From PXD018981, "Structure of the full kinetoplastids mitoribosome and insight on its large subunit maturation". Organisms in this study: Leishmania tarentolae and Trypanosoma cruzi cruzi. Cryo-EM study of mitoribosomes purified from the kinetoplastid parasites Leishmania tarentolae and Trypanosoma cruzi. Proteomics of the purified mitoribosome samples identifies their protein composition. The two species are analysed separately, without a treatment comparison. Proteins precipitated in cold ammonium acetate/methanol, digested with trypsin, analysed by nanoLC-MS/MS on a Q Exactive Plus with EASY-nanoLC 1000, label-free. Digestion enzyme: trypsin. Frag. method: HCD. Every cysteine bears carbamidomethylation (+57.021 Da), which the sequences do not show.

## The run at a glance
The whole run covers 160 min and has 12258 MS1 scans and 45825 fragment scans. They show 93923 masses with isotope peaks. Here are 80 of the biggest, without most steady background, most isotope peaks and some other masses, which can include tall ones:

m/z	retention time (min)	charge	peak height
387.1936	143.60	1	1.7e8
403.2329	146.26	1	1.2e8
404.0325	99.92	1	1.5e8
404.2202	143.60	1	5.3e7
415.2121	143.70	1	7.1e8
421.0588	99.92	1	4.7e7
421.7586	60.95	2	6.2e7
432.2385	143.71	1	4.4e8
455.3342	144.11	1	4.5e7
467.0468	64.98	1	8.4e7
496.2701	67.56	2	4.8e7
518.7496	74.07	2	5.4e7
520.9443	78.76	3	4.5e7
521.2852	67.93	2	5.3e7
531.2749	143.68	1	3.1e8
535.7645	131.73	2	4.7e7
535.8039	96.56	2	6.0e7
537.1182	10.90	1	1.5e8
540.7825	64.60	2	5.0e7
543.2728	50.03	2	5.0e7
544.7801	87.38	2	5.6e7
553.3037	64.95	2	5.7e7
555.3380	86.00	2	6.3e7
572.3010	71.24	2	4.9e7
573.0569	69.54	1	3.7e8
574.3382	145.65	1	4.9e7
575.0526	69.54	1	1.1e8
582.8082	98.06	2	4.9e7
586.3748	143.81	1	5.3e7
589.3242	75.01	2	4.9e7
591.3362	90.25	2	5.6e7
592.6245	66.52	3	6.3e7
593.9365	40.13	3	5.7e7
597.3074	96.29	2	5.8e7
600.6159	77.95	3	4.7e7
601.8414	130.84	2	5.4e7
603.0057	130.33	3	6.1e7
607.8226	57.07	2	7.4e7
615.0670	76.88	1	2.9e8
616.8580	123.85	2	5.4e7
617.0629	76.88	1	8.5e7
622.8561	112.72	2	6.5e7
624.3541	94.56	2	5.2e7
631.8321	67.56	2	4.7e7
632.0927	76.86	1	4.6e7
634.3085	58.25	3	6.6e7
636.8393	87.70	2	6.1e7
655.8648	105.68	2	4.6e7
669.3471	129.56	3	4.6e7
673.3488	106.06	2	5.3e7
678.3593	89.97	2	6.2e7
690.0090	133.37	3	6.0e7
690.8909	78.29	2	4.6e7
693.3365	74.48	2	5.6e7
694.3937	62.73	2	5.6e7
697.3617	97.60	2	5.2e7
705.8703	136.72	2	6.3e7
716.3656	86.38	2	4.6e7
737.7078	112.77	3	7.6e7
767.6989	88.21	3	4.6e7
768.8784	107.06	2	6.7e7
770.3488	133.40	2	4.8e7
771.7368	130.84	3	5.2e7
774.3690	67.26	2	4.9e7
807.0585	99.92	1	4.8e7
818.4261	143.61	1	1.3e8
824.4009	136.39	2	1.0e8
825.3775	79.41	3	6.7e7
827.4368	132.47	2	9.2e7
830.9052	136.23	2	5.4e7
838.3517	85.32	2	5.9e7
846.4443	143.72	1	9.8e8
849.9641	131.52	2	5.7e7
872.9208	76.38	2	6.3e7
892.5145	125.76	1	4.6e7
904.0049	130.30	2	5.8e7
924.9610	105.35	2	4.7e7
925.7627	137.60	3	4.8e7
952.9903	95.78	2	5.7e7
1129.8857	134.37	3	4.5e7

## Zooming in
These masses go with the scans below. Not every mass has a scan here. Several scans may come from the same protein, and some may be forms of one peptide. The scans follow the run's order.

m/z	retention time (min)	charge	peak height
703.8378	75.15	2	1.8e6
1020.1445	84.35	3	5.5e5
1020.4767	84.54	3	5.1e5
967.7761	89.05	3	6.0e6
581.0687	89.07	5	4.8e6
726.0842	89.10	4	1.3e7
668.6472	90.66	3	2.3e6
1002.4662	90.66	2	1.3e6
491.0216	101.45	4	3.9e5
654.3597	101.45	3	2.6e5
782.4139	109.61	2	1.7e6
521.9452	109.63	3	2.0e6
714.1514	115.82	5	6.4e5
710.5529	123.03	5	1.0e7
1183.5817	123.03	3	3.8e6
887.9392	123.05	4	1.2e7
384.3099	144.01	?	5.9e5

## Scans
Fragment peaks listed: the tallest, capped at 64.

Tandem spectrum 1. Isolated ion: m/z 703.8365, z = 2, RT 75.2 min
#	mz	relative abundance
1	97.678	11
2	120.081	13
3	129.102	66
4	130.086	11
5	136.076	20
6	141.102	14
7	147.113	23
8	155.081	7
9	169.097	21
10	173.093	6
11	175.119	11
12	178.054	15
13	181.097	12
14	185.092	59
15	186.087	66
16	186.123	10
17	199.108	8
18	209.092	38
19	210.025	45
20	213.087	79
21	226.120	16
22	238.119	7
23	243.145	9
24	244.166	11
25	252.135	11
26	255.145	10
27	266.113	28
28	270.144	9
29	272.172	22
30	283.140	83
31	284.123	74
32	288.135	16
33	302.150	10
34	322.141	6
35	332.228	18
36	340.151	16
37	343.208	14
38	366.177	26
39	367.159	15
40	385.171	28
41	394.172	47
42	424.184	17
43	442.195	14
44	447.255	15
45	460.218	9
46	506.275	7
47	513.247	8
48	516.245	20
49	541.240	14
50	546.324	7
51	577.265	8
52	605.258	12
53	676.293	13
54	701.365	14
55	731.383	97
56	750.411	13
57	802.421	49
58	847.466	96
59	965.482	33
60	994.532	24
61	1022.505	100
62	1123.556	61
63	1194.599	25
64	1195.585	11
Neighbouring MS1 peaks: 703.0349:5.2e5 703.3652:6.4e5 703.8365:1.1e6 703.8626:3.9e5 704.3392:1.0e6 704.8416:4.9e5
Candidate: DPATGYAPQYAPR
Confidence: almost certain
Fragment annotation: 175.119 [y1], 272.172 [y2], 343.208 [y3], 506.275 [y4], 731.383 [y6], 802.421 [y7], 965.482 [y8], 1022.505 [y9], 1123.556 [y10], 1194.599 [y11], 213.087 [b2], 284.123 [b3], 385.171 [b4], 442.195 [b5], 605.258 [b6], 676.293 [b7], 255.145 [y2-NH3], 266.113 [b3-H2O], 367.159 [b4-H2O], 424.184 [b5-H2O], 185.092 [a2], 577.265 [a6], 141.102 [int. PA-CO], 155.081 [int. AT-H2O], 169.097 [int. PA], 173.093 [int. AT], 226.120 [int. PQ], 252.135 [int. PAT-H2O], 270.144 [int. PAT], 322.141 [int. TGY], 460.218 [int. YAPQ], 136.076 [imm Y]
Likely interfering peptide: EPGQFPGFVDGKK (2+, m/z 703.36): 147.113 [y1], 332.228 [y3], 447.255 [y4], 546.324 [y5], 750.411 [y7], 847.466 [y8], 994.532 [y9]

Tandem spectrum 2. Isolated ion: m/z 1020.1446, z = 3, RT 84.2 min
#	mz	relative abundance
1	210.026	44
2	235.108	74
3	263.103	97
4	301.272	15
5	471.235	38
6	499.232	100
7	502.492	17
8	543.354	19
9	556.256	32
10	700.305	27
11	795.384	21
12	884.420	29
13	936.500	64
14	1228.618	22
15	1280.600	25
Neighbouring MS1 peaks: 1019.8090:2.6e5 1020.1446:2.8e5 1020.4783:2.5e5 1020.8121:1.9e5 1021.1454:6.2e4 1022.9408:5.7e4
Candidate: DFVHGGSIAYPHMQGSGGAHDSYAAAAARR picked at isotope +1
Confidence: about even
Fragment annotation: 936.500 [y9], 263.103 [b2], 499.232 [b4], 556.256 [b5], 700.305 [b7], 884.420 [b9], 795.384 [b8-H2O], 235.108 [a2], 471.235 [a4]

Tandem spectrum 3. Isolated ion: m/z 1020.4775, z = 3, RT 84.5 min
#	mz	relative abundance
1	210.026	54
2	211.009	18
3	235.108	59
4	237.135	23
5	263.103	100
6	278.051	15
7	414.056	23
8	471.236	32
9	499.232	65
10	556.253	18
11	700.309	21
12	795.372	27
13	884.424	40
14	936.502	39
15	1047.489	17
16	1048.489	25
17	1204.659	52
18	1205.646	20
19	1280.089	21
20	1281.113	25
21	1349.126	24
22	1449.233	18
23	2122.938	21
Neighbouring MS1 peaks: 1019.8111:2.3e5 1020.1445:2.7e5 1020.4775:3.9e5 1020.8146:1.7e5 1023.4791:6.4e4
Candidate: DFVHGGSIAYPHMQGSGGAHDSYAAAAARR picked at isotope +2
Confidence: about even
Fragment annotation: 936.502 [y9], 1280.089 [y26++], 263.103 [b2], 499.232 [b4], 556.253 [b5], 700.309 [b7], 884.424 [b9], 1047.489 [b10], 795.372 [b8-H2O], 235.108 [a2], 471.236 [a4], 237.135 [int. VH], 1048.489 [b10 13C]

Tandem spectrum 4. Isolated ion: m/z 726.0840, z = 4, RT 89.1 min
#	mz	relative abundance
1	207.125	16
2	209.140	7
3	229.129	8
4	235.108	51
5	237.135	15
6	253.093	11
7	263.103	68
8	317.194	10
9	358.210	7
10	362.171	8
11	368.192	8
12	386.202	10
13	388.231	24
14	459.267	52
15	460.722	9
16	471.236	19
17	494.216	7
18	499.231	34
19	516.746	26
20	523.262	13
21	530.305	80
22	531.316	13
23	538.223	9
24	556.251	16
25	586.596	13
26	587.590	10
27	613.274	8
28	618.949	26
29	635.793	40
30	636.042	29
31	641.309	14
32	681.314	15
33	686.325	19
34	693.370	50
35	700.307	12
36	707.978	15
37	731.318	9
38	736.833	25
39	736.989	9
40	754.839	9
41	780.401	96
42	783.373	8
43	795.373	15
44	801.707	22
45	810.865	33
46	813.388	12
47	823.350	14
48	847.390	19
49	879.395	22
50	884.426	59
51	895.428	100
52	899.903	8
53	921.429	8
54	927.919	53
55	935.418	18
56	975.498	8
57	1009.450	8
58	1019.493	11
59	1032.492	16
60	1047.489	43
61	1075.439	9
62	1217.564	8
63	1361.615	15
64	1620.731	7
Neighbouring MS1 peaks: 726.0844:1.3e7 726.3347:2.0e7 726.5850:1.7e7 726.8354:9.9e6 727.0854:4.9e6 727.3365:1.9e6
Candidate: DFVHGGSIAYPHMQGSGGAHDSYAAAAAR
Confidence: almost certain
Fragment annotation: 317.194 [y3], 388.231 [y4], 459.267 [y5], 530.305 [y6], 693.370 [y7], 780.401 [y8], 895.428 [y9], 1032.492 [y10], 516.746 [y10++], 1217.564 [y13], 1361.615 [y15], 681.314 [y15++], 1620.731 [y17], 810.865 [y17++], 879.395 [y18++], 586.596 [y18+++], 927.919 [y19++], 618.949 [y19+++], 1009.450 [y20++], 801.707 [y25+++], 847.390 [y26+++], 635.793 [y26++++], 263.103 [b2], 362.171 [b3], 499.231 [b4], 556.251 [b5], 613.274 [b6], 700.307 [b7], 813.388 [b8], 884.426 [b9], 1047.489 [b10], 641.309 [b12++], 899.903 [b18++], 935.418 [b19++], 707.978 [b21+++], 736.989 [b22+++], 229.129 [y2-NH3], 736.833 [y16-NH3++], 795.373 [b8-H2O], 235.108 [a2], 471.236 [a4], 1019.493 [a10], 209.140 [int. VH-CO], 237.135 [int. VH], 253.093 [int. HD], 494.216 [int. PHMQ], 636.042 [y26++++ 13C]

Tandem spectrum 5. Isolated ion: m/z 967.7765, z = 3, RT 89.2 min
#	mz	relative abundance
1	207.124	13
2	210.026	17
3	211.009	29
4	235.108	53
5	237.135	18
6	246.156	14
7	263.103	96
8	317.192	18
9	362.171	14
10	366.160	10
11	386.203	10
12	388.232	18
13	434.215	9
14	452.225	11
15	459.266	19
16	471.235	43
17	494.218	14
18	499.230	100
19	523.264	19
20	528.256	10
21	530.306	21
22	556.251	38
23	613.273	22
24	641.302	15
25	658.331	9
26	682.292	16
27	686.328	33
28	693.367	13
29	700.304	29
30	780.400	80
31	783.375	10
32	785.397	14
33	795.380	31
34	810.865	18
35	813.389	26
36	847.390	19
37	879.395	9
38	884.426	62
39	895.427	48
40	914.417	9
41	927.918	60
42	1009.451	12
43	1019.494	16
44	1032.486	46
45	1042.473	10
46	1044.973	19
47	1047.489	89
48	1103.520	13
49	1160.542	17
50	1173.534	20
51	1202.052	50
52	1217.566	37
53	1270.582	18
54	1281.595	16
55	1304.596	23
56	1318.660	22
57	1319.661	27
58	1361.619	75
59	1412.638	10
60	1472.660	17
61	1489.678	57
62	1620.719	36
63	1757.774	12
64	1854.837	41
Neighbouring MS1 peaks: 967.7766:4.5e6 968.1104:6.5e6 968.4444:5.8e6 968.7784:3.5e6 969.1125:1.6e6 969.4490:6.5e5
Same neutral mass as scan 4, at another charge and at about the same time. Shared peaks include that scan's y13, y15, y17, y17++, y18++, y19++, y20++ and y26+++.
Candidate: DFVHGGSIAYPHMQGSGGAHDSYAAAAAR
Confidence: almost certain
Fragment annotation: 246.156 [y2], 317.192 [y3], 388.232 [y4], 459.266 [y5], 530.306 [y6], 693.367 [y7], 780.400 [y8], 895.427 [y9], 1032.486 [y10], 1103.520 [y11], 1160.542 [y12], 1217.566 [y13], 1304.596 [y14], 1361.619 [y15], 1489.678 [y16], 1620.719 [y17], 810.865 [y17++], 1757.774 [y18], 879.395 [y18++], 1854.837 [y19], 927.918 [y19++], 1009.451 [y20++], 1044.973 [y21++], 1173.534 [y24++], 1202.052 [y25++], 1270.582 [y26++], 847.390 [y26+++], 263.103 [b2], 362.171 [b3], 499.230 [b4], 556.251 [b5], 613.273 [b6], 700.304 [b7], 813.389 [b8], 884.426 [b9], 1047.489 [b10], 1281.595 [b12], 641.302 [b12++], 1412.638 [b13], 1472.660 [y16-NH3], 682.292 [b7-H2O], 795.380 [b8-H2O], 235.108 [a2], 471.235 [a4], 528.256 [a5], 785.397 [a8], 1019.494 [a10], 237.135 [int. VH], 366.160 [int. PHM], 494.218 [int. PHMQ]

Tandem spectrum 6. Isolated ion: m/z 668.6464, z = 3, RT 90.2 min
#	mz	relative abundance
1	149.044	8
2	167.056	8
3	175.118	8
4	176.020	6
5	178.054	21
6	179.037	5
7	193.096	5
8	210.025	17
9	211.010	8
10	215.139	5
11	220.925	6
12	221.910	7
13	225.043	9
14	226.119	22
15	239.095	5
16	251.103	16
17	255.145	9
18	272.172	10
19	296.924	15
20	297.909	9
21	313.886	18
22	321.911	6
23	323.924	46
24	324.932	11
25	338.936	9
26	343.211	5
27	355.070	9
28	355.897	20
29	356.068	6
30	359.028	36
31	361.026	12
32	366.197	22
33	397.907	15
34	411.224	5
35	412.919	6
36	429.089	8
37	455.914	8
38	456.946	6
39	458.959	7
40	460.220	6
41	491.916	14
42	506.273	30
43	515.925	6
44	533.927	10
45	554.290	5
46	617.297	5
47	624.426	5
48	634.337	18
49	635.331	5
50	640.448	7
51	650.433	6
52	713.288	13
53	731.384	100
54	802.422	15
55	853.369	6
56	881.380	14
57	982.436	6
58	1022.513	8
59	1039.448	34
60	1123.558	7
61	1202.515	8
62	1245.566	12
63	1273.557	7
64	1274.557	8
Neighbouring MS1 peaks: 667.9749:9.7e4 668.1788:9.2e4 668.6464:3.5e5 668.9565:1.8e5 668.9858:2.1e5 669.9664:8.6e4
Against scan 1, this peptide measures about 597.26 Da heavier. The peaks in common include scan 1's y1, y2, y3, y4, y6, y7, y9 and y10. Shifted by that mass: that scan's b3 to 881.380 (b7 here), b4 to 982.436 (b8 here), b5 to 1039.448 (b9 here), b6 to 1202.515 (b10 here), b7 to 1273.557 (b11 here).
Candidate: DYYRDPATGYAPQYAPR
Confidence: almost certain
Fragment annotation: 175.118 [y1], 272.172 [y2], 343.211 [y3], 506.273 [y4], 634.337 [y5], 731.384 [y6], 366.197 [y6++], 802.422 [y7], 1022.513 [y9], 1123.558 [y10], 713.288 [b5], 881.380 [b7], 982.436 [b8], 1039.448 [b9], 1202.515 [b10], 1273.557 [b11], 255.145 [y2-NH3], 617.297 [y5-NH3], 251.103 [a2], 226.119 [int. PQ], 460.220 [int. YAPQ], 1274.557 [b11 13C]

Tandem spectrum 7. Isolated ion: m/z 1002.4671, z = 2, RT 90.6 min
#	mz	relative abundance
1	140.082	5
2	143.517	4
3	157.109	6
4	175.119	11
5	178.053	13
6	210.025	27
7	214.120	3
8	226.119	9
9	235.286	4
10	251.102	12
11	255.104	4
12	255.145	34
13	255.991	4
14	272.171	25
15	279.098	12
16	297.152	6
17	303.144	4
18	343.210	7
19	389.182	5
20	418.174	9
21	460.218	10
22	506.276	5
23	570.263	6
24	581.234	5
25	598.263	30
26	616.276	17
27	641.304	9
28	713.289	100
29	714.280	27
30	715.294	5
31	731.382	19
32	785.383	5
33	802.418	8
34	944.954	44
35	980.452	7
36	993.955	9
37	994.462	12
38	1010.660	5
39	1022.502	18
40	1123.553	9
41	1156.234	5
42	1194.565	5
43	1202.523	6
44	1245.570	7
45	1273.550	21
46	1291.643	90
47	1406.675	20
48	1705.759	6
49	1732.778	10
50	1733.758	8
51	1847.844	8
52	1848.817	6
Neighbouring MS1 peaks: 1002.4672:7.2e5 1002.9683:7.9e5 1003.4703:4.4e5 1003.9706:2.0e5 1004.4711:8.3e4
Same neutral mass as scan 6, at another charge and at about the same time. The peaks in common include that scan's y1, y2, y3, y4, y6, y7, y9 and y10.
Candidate: DYYRDPATGYAPQYAPR
Confidence: almost certain
Fragment annotation: 175.119 [y1], 272.171 [y2], 343.210 [y3], 506.276 [y4], 731.382 [y6], 802.418 [y7], 1022.502 [y9], 1123.553 [y10], 1291.643 [y12], 1406.675 [y13], 944.954 [y16++], 279.098 [b2], 598.263 [b4], 713.289 [b5], 1202.523 [b10], 1273.550 [b11], 1732.778 [b15], 157.109 [y1-H2O], 255.145 [y2-NH3], 581.234 [b4-NH3], 251.102 [a2], 993.955 [prec-NH3++], 226.119 [int. PQ], 389.182 [int. PQY], 460.218 [int. YAPQ], 994.462 [prec-NH3++ 13C]

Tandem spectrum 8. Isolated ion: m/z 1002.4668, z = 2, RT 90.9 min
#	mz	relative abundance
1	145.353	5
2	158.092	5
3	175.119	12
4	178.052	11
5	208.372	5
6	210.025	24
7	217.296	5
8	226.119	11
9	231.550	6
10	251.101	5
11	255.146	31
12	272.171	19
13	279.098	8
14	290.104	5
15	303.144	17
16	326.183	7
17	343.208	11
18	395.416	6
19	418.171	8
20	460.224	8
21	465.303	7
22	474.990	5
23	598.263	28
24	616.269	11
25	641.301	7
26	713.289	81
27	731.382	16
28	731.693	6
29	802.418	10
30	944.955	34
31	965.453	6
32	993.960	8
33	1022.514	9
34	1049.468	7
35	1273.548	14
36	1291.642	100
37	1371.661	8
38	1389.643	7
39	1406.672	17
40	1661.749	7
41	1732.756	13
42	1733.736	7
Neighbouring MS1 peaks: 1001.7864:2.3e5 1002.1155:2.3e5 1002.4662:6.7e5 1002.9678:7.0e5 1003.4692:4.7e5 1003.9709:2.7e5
Same precursor as scan 7 and at about the same time. The peaks in common include that scan's y2, y3, y6, y7, y9, y12, y13 and y16++.
Candidate: DYYRDPATGYAPQYAPR
Confidence: almost certain
Fragment annotation: 175.119 [y1], 272.171 [y2], 343.208 [y3], 731.382 [y6], 802.418 [y7], 1022.514 [y9], 1291.642 [y12], 1406.672 [y13], 944.955 [y16++], 279.098 [b2], 598.263 [b4], 713.289 [b5], 1273.548 [b11], 1732.756 [b15], 158.092 [y1-NH3], 255.146 [y2-NH3], 326.183 [y3-NH3], 1389.643 [y13-NH3], 251.101 [a2], 993.960 [prec-NH3++], 226.119 [int. PQ]

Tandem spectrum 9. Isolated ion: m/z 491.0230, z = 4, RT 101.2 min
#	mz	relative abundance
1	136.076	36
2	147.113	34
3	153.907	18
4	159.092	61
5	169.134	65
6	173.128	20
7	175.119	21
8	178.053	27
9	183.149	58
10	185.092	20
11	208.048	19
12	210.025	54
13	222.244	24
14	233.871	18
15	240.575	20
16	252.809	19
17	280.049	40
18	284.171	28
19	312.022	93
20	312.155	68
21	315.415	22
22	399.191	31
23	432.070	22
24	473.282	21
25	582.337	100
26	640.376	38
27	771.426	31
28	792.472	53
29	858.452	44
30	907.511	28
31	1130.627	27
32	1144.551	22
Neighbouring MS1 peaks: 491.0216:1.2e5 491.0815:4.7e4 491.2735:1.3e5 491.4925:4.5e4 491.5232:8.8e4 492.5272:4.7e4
Candidate: LQRELMSPVDPLGGLAHK
Confidence: highly likely
Fragment annotation: 147.113 [y1], 284.171 [y2], 582.337 [y6], 792.472 [y8], 907.511 [y9], 640.376 [b5], 771.426 [b6], 858.452 [b7], 312.155 [int. PVD], 399.191 [int. SPVD]

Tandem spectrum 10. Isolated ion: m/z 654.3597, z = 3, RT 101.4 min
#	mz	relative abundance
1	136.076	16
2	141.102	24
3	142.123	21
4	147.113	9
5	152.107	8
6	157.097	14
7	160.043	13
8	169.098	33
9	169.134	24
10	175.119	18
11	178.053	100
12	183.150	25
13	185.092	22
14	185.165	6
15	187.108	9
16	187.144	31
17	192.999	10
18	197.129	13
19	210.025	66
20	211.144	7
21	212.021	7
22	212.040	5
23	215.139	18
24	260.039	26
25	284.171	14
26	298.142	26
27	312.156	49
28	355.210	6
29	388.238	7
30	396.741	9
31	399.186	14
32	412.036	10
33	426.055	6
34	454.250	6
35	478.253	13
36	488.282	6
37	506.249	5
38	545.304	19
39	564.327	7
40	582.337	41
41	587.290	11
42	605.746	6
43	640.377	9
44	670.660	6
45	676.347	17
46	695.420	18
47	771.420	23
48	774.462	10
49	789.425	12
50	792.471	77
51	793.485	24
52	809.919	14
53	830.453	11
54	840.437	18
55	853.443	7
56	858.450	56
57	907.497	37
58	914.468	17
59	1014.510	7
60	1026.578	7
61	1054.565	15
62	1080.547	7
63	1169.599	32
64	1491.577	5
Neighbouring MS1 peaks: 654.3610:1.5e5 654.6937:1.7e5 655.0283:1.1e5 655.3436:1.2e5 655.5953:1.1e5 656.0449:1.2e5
Same neutral mass as scan 9, at another charge and at about the same time. Recurring here: that scan's b5, b6, b7, y1, y2, y6, y8 and y9.
Candidate: LQRELMSPVDPLGGLAHK
Confidence: almost certain
Fragment annotation: 147.113 [y1], 284.171 [y2], 355.210 [y3], 582.337 [y6], 695.420 [y7], 792.471 [y8], 396.741 [y8++], 907.497 [y9], 454.250 [y9++], 640.377 [b5], 771.420 [b6], 858.450 [b7], 478.253 [b8++], 1054.565 [b9], 1169.599 [b10], 840.437 [b7-H2O], 830.453 [b16-H2O++], 1026.578 [a9], 312.156 [int. PVD], 399.186 [int. SPVD]

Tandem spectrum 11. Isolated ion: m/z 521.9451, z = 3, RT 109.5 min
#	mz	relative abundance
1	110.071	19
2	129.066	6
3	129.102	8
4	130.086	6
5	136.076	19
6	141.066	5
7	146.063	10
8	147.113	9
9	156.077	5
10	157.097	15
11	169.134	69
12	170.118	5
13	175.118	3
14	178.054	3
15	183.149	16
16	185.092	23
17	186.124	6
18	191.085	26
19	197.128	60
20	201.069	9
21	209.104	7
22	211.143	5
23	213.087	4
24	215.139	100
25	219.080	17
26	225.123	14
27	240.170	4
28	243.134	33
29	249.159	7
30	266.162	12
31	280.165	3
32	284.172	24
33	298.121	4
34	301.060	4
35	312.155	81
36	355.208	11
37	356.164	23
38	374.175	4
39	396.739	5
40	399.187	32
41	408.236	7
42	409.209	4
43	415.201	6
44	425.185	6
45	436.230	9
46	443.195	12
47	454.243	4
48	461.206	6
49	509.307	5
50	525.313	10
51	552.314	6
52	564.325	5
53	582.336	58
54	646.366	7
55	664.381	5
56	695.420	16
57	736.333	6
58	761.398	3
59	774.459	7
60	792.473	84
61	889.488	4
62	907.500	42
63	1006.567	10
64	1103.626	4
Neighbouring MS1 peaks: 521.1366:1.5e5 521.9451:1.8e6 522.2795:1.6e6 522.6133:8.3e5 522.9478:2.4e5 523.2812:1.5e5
Relative to scan 10, the neutral mass is about 397.24 Da lighter. Recurring here: scan 10's y1, y2, y3, y6, y7, y8, y8++ and y9. Moved by the same mass: scan 10's b5 to 243.134 (b2 here), b6 to 374.175 (b3 here), b7 to 461.206 (b4 here).
Candidate: ELMSPVDPLGGLAHK
Confidence: almost certain
Fragment annotation: 147.113 [y1], 284.172 [y2], 355.208 [y3], 525.313 [y5], 582.336 [y6], 695.420 [y7], 792.473 [y8], 396.739 [y8++], 907.500 [y9], 1006.567 [y10], 1103.626 [y11], 552.314 [y11++], 243.134 [b2], 374.175 [b3], 461.206 [b4], 129.102 [y1-H2O], 130.086 [y1-NH3], 266.162 [y2-H2O], 889.488 [y9-H2O], 225.123 [b2-H2O], 356.164 [b3-H2O], 443.195 [b4-H2O], 215.139 [a2], 157.097 [int. SP-CO], 169.134 [int. PV-CO], 183.149 [int. PL-CO], 185.092 [int. SP], 191.085 [int. MS-CO], 197.128 [int. PV], 201.069 [int. MS-H2O], 209.104 [int. AH], 211.143 [int. PL], 213.087 [int. DP], 219.080 [int. MS], 312.155 [int. PVD], 399.187 [int. SPVD], 409.209 [int. PVDP], 415.201 [int. MSPV], 509.307 [int. PLGGLA], 110.071 [imm H]

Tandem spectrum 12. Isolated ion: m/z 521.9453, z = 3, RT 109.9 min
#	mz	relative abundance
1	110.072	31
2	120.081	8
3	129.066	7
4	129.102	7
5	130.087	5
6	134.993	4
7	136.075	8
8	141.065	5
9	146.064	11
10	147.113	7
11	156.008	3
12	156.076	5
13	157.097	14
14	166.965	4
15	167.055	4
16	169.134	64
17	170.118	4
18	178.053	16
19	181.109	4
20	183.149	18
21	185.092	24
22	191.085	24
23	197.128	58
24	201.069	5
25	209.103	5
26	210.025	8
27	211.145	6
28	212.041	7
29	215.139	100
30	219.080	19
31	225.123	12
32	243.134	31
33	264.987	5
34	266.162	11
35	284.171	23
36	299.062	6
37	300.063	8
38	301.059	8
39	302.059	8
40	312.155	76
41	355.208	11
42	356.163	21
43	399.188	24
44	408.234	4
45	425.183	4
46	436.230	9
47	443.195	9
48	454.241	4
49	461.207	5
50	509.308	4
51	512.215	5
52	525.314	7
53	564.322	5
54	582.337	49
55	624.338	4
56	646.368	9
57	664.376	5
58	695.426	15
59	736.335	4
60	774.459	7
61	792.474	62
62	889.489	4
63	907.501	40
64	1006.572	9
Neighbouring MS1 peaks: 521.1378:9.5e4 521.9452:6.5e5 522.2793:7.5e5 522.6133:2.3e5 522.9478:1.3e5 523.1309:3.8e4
The same precursor as scan 11 and at about the same time. Shared peaks include that scan's y2, y3, y5, y6, y7, y8, y9 and y10.
Candidate: ELMSPVDPLGGLAHK
Confidence: almost certain
Fragment annotation: 147.113 [y1], 284.171 [y2], 355.208 [y3], 525.314 [y5], 582.337 [y6], 695.426 [y7], 792.474 [y8], 907.501 [y9], 1006.572 [y10], 243.134 [b2], 461.207 [b4], 129.102 [y1-H2O], 130.087 [y1-NH3], 266.162 [y2-H2O], 889.489 [y9-H2O], 225.123 [b2-H2O], 356.163 [b3-H2O], 443.195 [b4-H2O], 215.139 [a2], 157.097 [int. SP-CO], 169.134 [int. PV-CO], 181.109 [int. AH-CO], 183.149 [int. PL-CO], 185.092 [int. SP], 191.085 [int. MS-CO], 197.128 [int. PV], 201.069 [int. MS-H2O], 209.103 [int. AH], 211.145 [int. PL], 219.080 [int. MS], 312.155 [int. PVD], 399.188 [int. SPVD], 509.308 [int. PLGGLA], 110.072 [imm H]

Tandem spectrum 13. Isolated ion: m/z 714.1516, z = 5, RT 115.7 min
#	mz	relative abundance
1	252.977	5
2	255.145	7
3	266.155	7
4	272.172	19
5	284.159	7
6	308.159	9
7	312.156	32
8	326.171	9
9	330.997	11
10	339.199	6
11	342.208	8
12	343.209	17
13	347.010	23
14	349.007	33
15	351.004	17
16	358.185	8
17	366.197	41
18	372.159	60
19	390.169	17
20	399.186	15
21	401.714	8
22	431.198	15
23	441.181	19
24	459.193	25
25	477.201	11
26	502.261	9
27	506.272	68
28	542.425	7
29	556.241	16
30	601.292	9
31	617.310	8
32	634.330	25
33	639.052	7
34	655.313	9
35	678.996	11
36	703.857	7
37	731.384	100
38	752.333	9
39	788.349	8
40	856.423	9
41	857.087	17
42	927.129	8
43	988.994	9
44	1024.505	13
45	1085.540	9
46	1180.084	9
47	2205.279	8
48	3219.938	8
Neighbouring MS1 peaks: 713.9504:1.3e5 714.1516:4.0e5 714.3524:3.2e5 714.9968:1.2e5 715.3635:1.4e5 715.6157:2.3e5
Candidate: ELM[+15.9949]SPVDPLGGLAHKDYYRDPATGYAPQYAPR picked at isotope +2
Confidence: highly likely
Fragment annotation: 272.172 [y2], 343.209 [y3], 506.272 [y4], 634.330 [y5], 731.384 [y6], 366.197 [y6++], 401.714 [y7++], 856.423 [y23+++], 390.169 [b3], 477.201 [b4], 788.349 [b7], 255.145 [y2-NH3], 617.310 [y5-NH3], 326.171 [b3-CH4SO], 372.159 [b3-H2O], 459.193 [b4-H2O], 556.241 [b5-H2O], 655.313 [b6-H2O], 284.159 [int. SPV], 312.156 [int. PVD], 399.186 [int. SPVD], 431.198 [int. M[+15.9949]SPV]

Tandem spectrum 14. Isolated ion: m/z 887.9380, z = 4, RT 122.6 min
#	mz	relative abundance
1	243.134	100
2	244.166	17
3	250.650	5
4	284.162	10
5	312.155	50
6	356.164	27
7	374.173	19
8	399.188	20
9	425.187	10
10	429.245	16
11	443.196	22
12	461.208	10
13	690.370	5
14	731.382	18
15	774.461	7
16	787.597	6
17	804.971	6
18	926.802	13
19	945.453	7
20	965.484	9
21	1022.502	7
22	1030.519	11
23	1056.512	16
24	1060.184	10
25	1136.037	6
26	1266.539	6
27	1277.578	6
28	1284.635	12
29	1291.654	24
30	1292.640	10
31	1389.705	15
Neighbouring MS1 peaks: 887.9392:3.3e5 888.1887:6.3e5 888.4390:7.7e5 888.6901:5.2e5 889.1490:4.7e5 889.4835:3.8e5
Compared with scan 7, this peptide measures about 1544.80 Da heavier. The peaks in common include scan 7's y6, y9 and y12.
Candidate: ELMSPVDPLGGLAHKDYYRDPATGYAPQYAPR
Confidence: about even
Fragment annotation: 731.382 [y6], 965.484 [y8], 1022.502 [y9], 1291.654 [y12], 243.134 [b2], 374.173 [b3], 461.208 [b4], 1292.640 [b24++], 356.164 [b3-H2O], 443.196 [b4-H2O], 284.162 [int. SPV], 312.155 [int. PVD], 399.188 [int. SPVD]

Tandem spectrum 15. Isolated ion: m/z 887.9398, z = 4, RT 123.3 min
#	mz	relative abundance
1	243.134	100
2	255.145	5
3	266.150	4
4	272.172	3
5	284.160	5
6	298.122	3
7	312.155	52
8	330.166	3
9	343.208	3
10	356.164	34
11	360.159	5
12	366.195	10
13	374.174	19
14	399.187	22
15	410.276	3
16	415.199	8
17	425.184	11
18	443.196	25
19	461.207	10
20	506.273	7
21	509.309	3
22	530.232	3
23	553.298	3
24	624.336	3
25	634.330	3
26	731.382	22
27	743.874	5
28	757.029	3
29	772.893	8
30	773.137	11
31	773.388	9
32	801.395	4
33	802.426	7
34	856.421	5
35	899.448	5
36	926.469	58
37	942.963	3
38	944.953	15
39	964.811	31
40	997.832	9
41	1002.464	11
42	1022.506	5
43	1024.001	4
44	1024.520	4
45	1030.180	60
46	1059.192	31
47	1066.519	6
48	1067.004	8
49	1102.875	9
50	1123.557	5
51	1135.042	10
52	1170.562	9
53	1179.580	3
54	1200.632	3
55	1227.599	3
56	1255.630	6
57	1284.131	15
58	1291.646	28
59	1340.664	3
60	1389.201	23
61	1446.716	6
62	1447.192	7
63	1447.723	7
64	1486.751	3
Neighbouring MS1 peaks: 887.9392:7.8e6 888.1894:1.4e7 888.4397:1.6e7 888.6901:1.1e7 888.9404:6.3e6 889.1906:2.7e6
Against scan 7, this peptide measures about 1544.81 Da heavier. The peaks in common include scan 7's y3, y4, y6, y7, y9, y10, y12 and y16++.
Candidate: ELMSPVDPLGGLAHKDYYRDPATGYAPQYAPR
Confidence: almost certain
Fragment annotation: 272.172 [y2], 343.208 [y3], 506.273 [y4], 634.330 [y5], 731.382 [y6], 366.195 [y6++], 802.426 [y7], 1022.506 [y9], 1123.557 [y10], 1291.646 [y12], 944.953 [y16++], 1002.464 [y17++], 1066.519 [y18++], 1135.042 [y19++], 757.029 [y19+++], 1170.562 [y20++], 1255.630 [y22++], 1284.131 [y23++], 856.421 [y23+++], 1340.664 [y24++], 1389.201 [y25++], 926.469 [y25+++], 1446.716 [y26++], 964.811 [y26+++], 997.832 [y27+++], 1030.180 [y28+++], 1059.192 [y29+++], 1102.875 [y30+++], 243.134 [b2], 374.174 [b3], 461.207 [b4], 255.145 [y2-NH3], 772.893 [y14-H2O++], 356.164 [b3-H2O], 443.196 [b4-H2O], 266.150 [int. SPV-H2O], 284.160 [int. SPV], 312.155 [int. PVD], 399.187 [int. SPVD], 415.199 [int. MSPV], 509.309 [int. PLGGLA], 773.388 [y14-H2O++ 13C]

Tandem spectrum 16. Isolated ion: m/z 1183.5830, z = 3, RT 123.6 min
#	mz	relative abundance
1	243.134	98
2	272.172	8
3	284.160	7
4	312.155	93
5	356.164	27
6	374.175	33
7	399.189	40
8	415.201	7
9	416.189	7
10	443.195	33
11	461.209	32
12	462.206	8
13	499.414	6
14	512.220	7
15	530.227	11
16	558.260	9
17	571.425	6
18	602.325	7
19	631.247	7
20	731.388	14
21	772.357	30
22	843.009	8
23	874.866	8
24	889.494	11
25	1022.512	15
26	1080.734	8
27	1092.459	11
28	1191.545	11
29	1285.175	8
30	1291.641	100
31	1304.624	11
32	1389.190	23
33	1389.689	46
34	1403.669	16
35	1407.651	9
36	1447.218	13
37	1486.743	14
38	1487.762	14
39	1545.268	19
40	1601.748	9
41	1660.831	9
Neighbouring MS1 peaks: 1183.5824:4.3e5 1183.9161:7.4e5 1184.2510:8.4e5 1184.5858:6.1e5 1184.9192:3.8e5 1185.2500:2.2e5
Same neutral mass as scan 15, in a different charge state and at about the same time. Recurring here: scan 15's b2, b3, b4, y2, y6, y9, y12 and y25++.
Candidate: ELMSPVDPLGGLAHKDYYRDPATGYAPQYAPR
Confidence: highly likely
Fragment annotation: 272.172 [y2], 731.388 [y6], 1022.512 [y9], 1291.641 [y12], 1389.190 [y25++], 243.134 [b2], 374.175 [b3], 461.209 [b4], 558.260 [b5], 772.357 [b7], 1660.831 [b16], 356.164 [b3-H2O], 443.195 [b4-H2O], 284.160 [int. SPV], 312.155 [int. PVD], 399.189 [int. SPVD], 415.201 [int. MSPV], 1389.689 [y25++ 13C]

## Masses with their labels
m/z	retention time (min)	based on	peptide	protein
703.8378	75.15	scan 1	DPATGYAPQYAPR	Uncharacterized protein (A0A640KKQ5)
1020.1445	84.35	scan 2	DFVHGGSIAYPHMQGSGGAHDSYAAAAARR picked at isotope +1 (uncertain)	Uncharacterized protein (A0A640KKQ5), if the peptide is right
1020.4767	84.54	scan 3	DFVHGGSIAYPHMQGSGGAHDSYAAAAARR picked at isotope +2 (uncertain)	Uncharacterized protein (A0A640KKQ5), if the peptide is right
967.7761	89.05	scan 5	DFVHGGSIAYPHMQGSGGAHDSYAAAAAR	Uncharacterized protein (A0A640KKQ5)
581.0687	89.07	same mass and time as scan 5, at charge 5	DFVHGGSIAYPHMQGSGGAHDSYAAAAAR	Uncharacterized protein (A0A640KKQ5)
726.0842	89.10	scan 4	DFVHGGSIAYPHMQGSGGAHDSYAAAAAR	Uncharacterized protein (A0A640KKQ5)
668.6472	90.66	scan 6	DYYRDPATGYAPQYAPR	Uncharacterized protein (A0A640KKQ5)
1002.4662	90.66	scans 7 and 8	DYYRDPATGYAPQYAPR	Uncharacterized protein (A0A640KKQ5)
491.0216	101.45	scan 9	LQRELMSPVDPLGGLAHK	Uncharacterized protein (A0A640KKQ5)
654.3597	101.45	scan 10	LQRELMSPVDPLGGLAHK	Uncharacterized protein (A0A640KKQ5)
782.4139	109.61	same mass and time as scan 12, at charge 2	ELMSPVDPLGGLAHK	Uncharacterized protein (A0A640KKQ5)
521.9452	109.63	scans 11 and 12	ELMSPVDPLGGLAHK	Uncharacterized protein (A0A640KKQ5)
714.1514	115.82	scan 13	ELM[+15.9949]SPVDPLGGLAHKDYYRDPATGYAPQYAPR picked at isotope +2	Uncharacterized protein (A0A640KKQ5)
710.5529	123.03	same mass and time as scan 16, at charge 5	ELMSPVDPLGGLAHKDYYRDPATGYAPQYAPR	Uncharacterized protein (A0A640KKQ5)
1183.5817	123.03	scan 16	ELMSPVDPLGGLAHKDYYRDPATGYAPQYAPR	Uncharacterized protein (A0A640KKQ5)
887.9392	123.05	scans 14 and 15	ELMSPVDPLGGLAHKDYYRDPATGYAPQYAPR	Uncharacterized protein (A0A640KKQ5)
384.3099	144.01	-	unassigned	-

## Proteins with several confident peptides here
- Scans 1, 4, 5, 6, 7, 8, 9, 10, 11, 12, 13, 15 and 16: 6 peptides of Uncharacterized protein (LtaPh_2719700, A0A640KKQ5). These scans cover residues 109-172 of its 1249 residues. Scans 2, 3 and 14 may belong here too.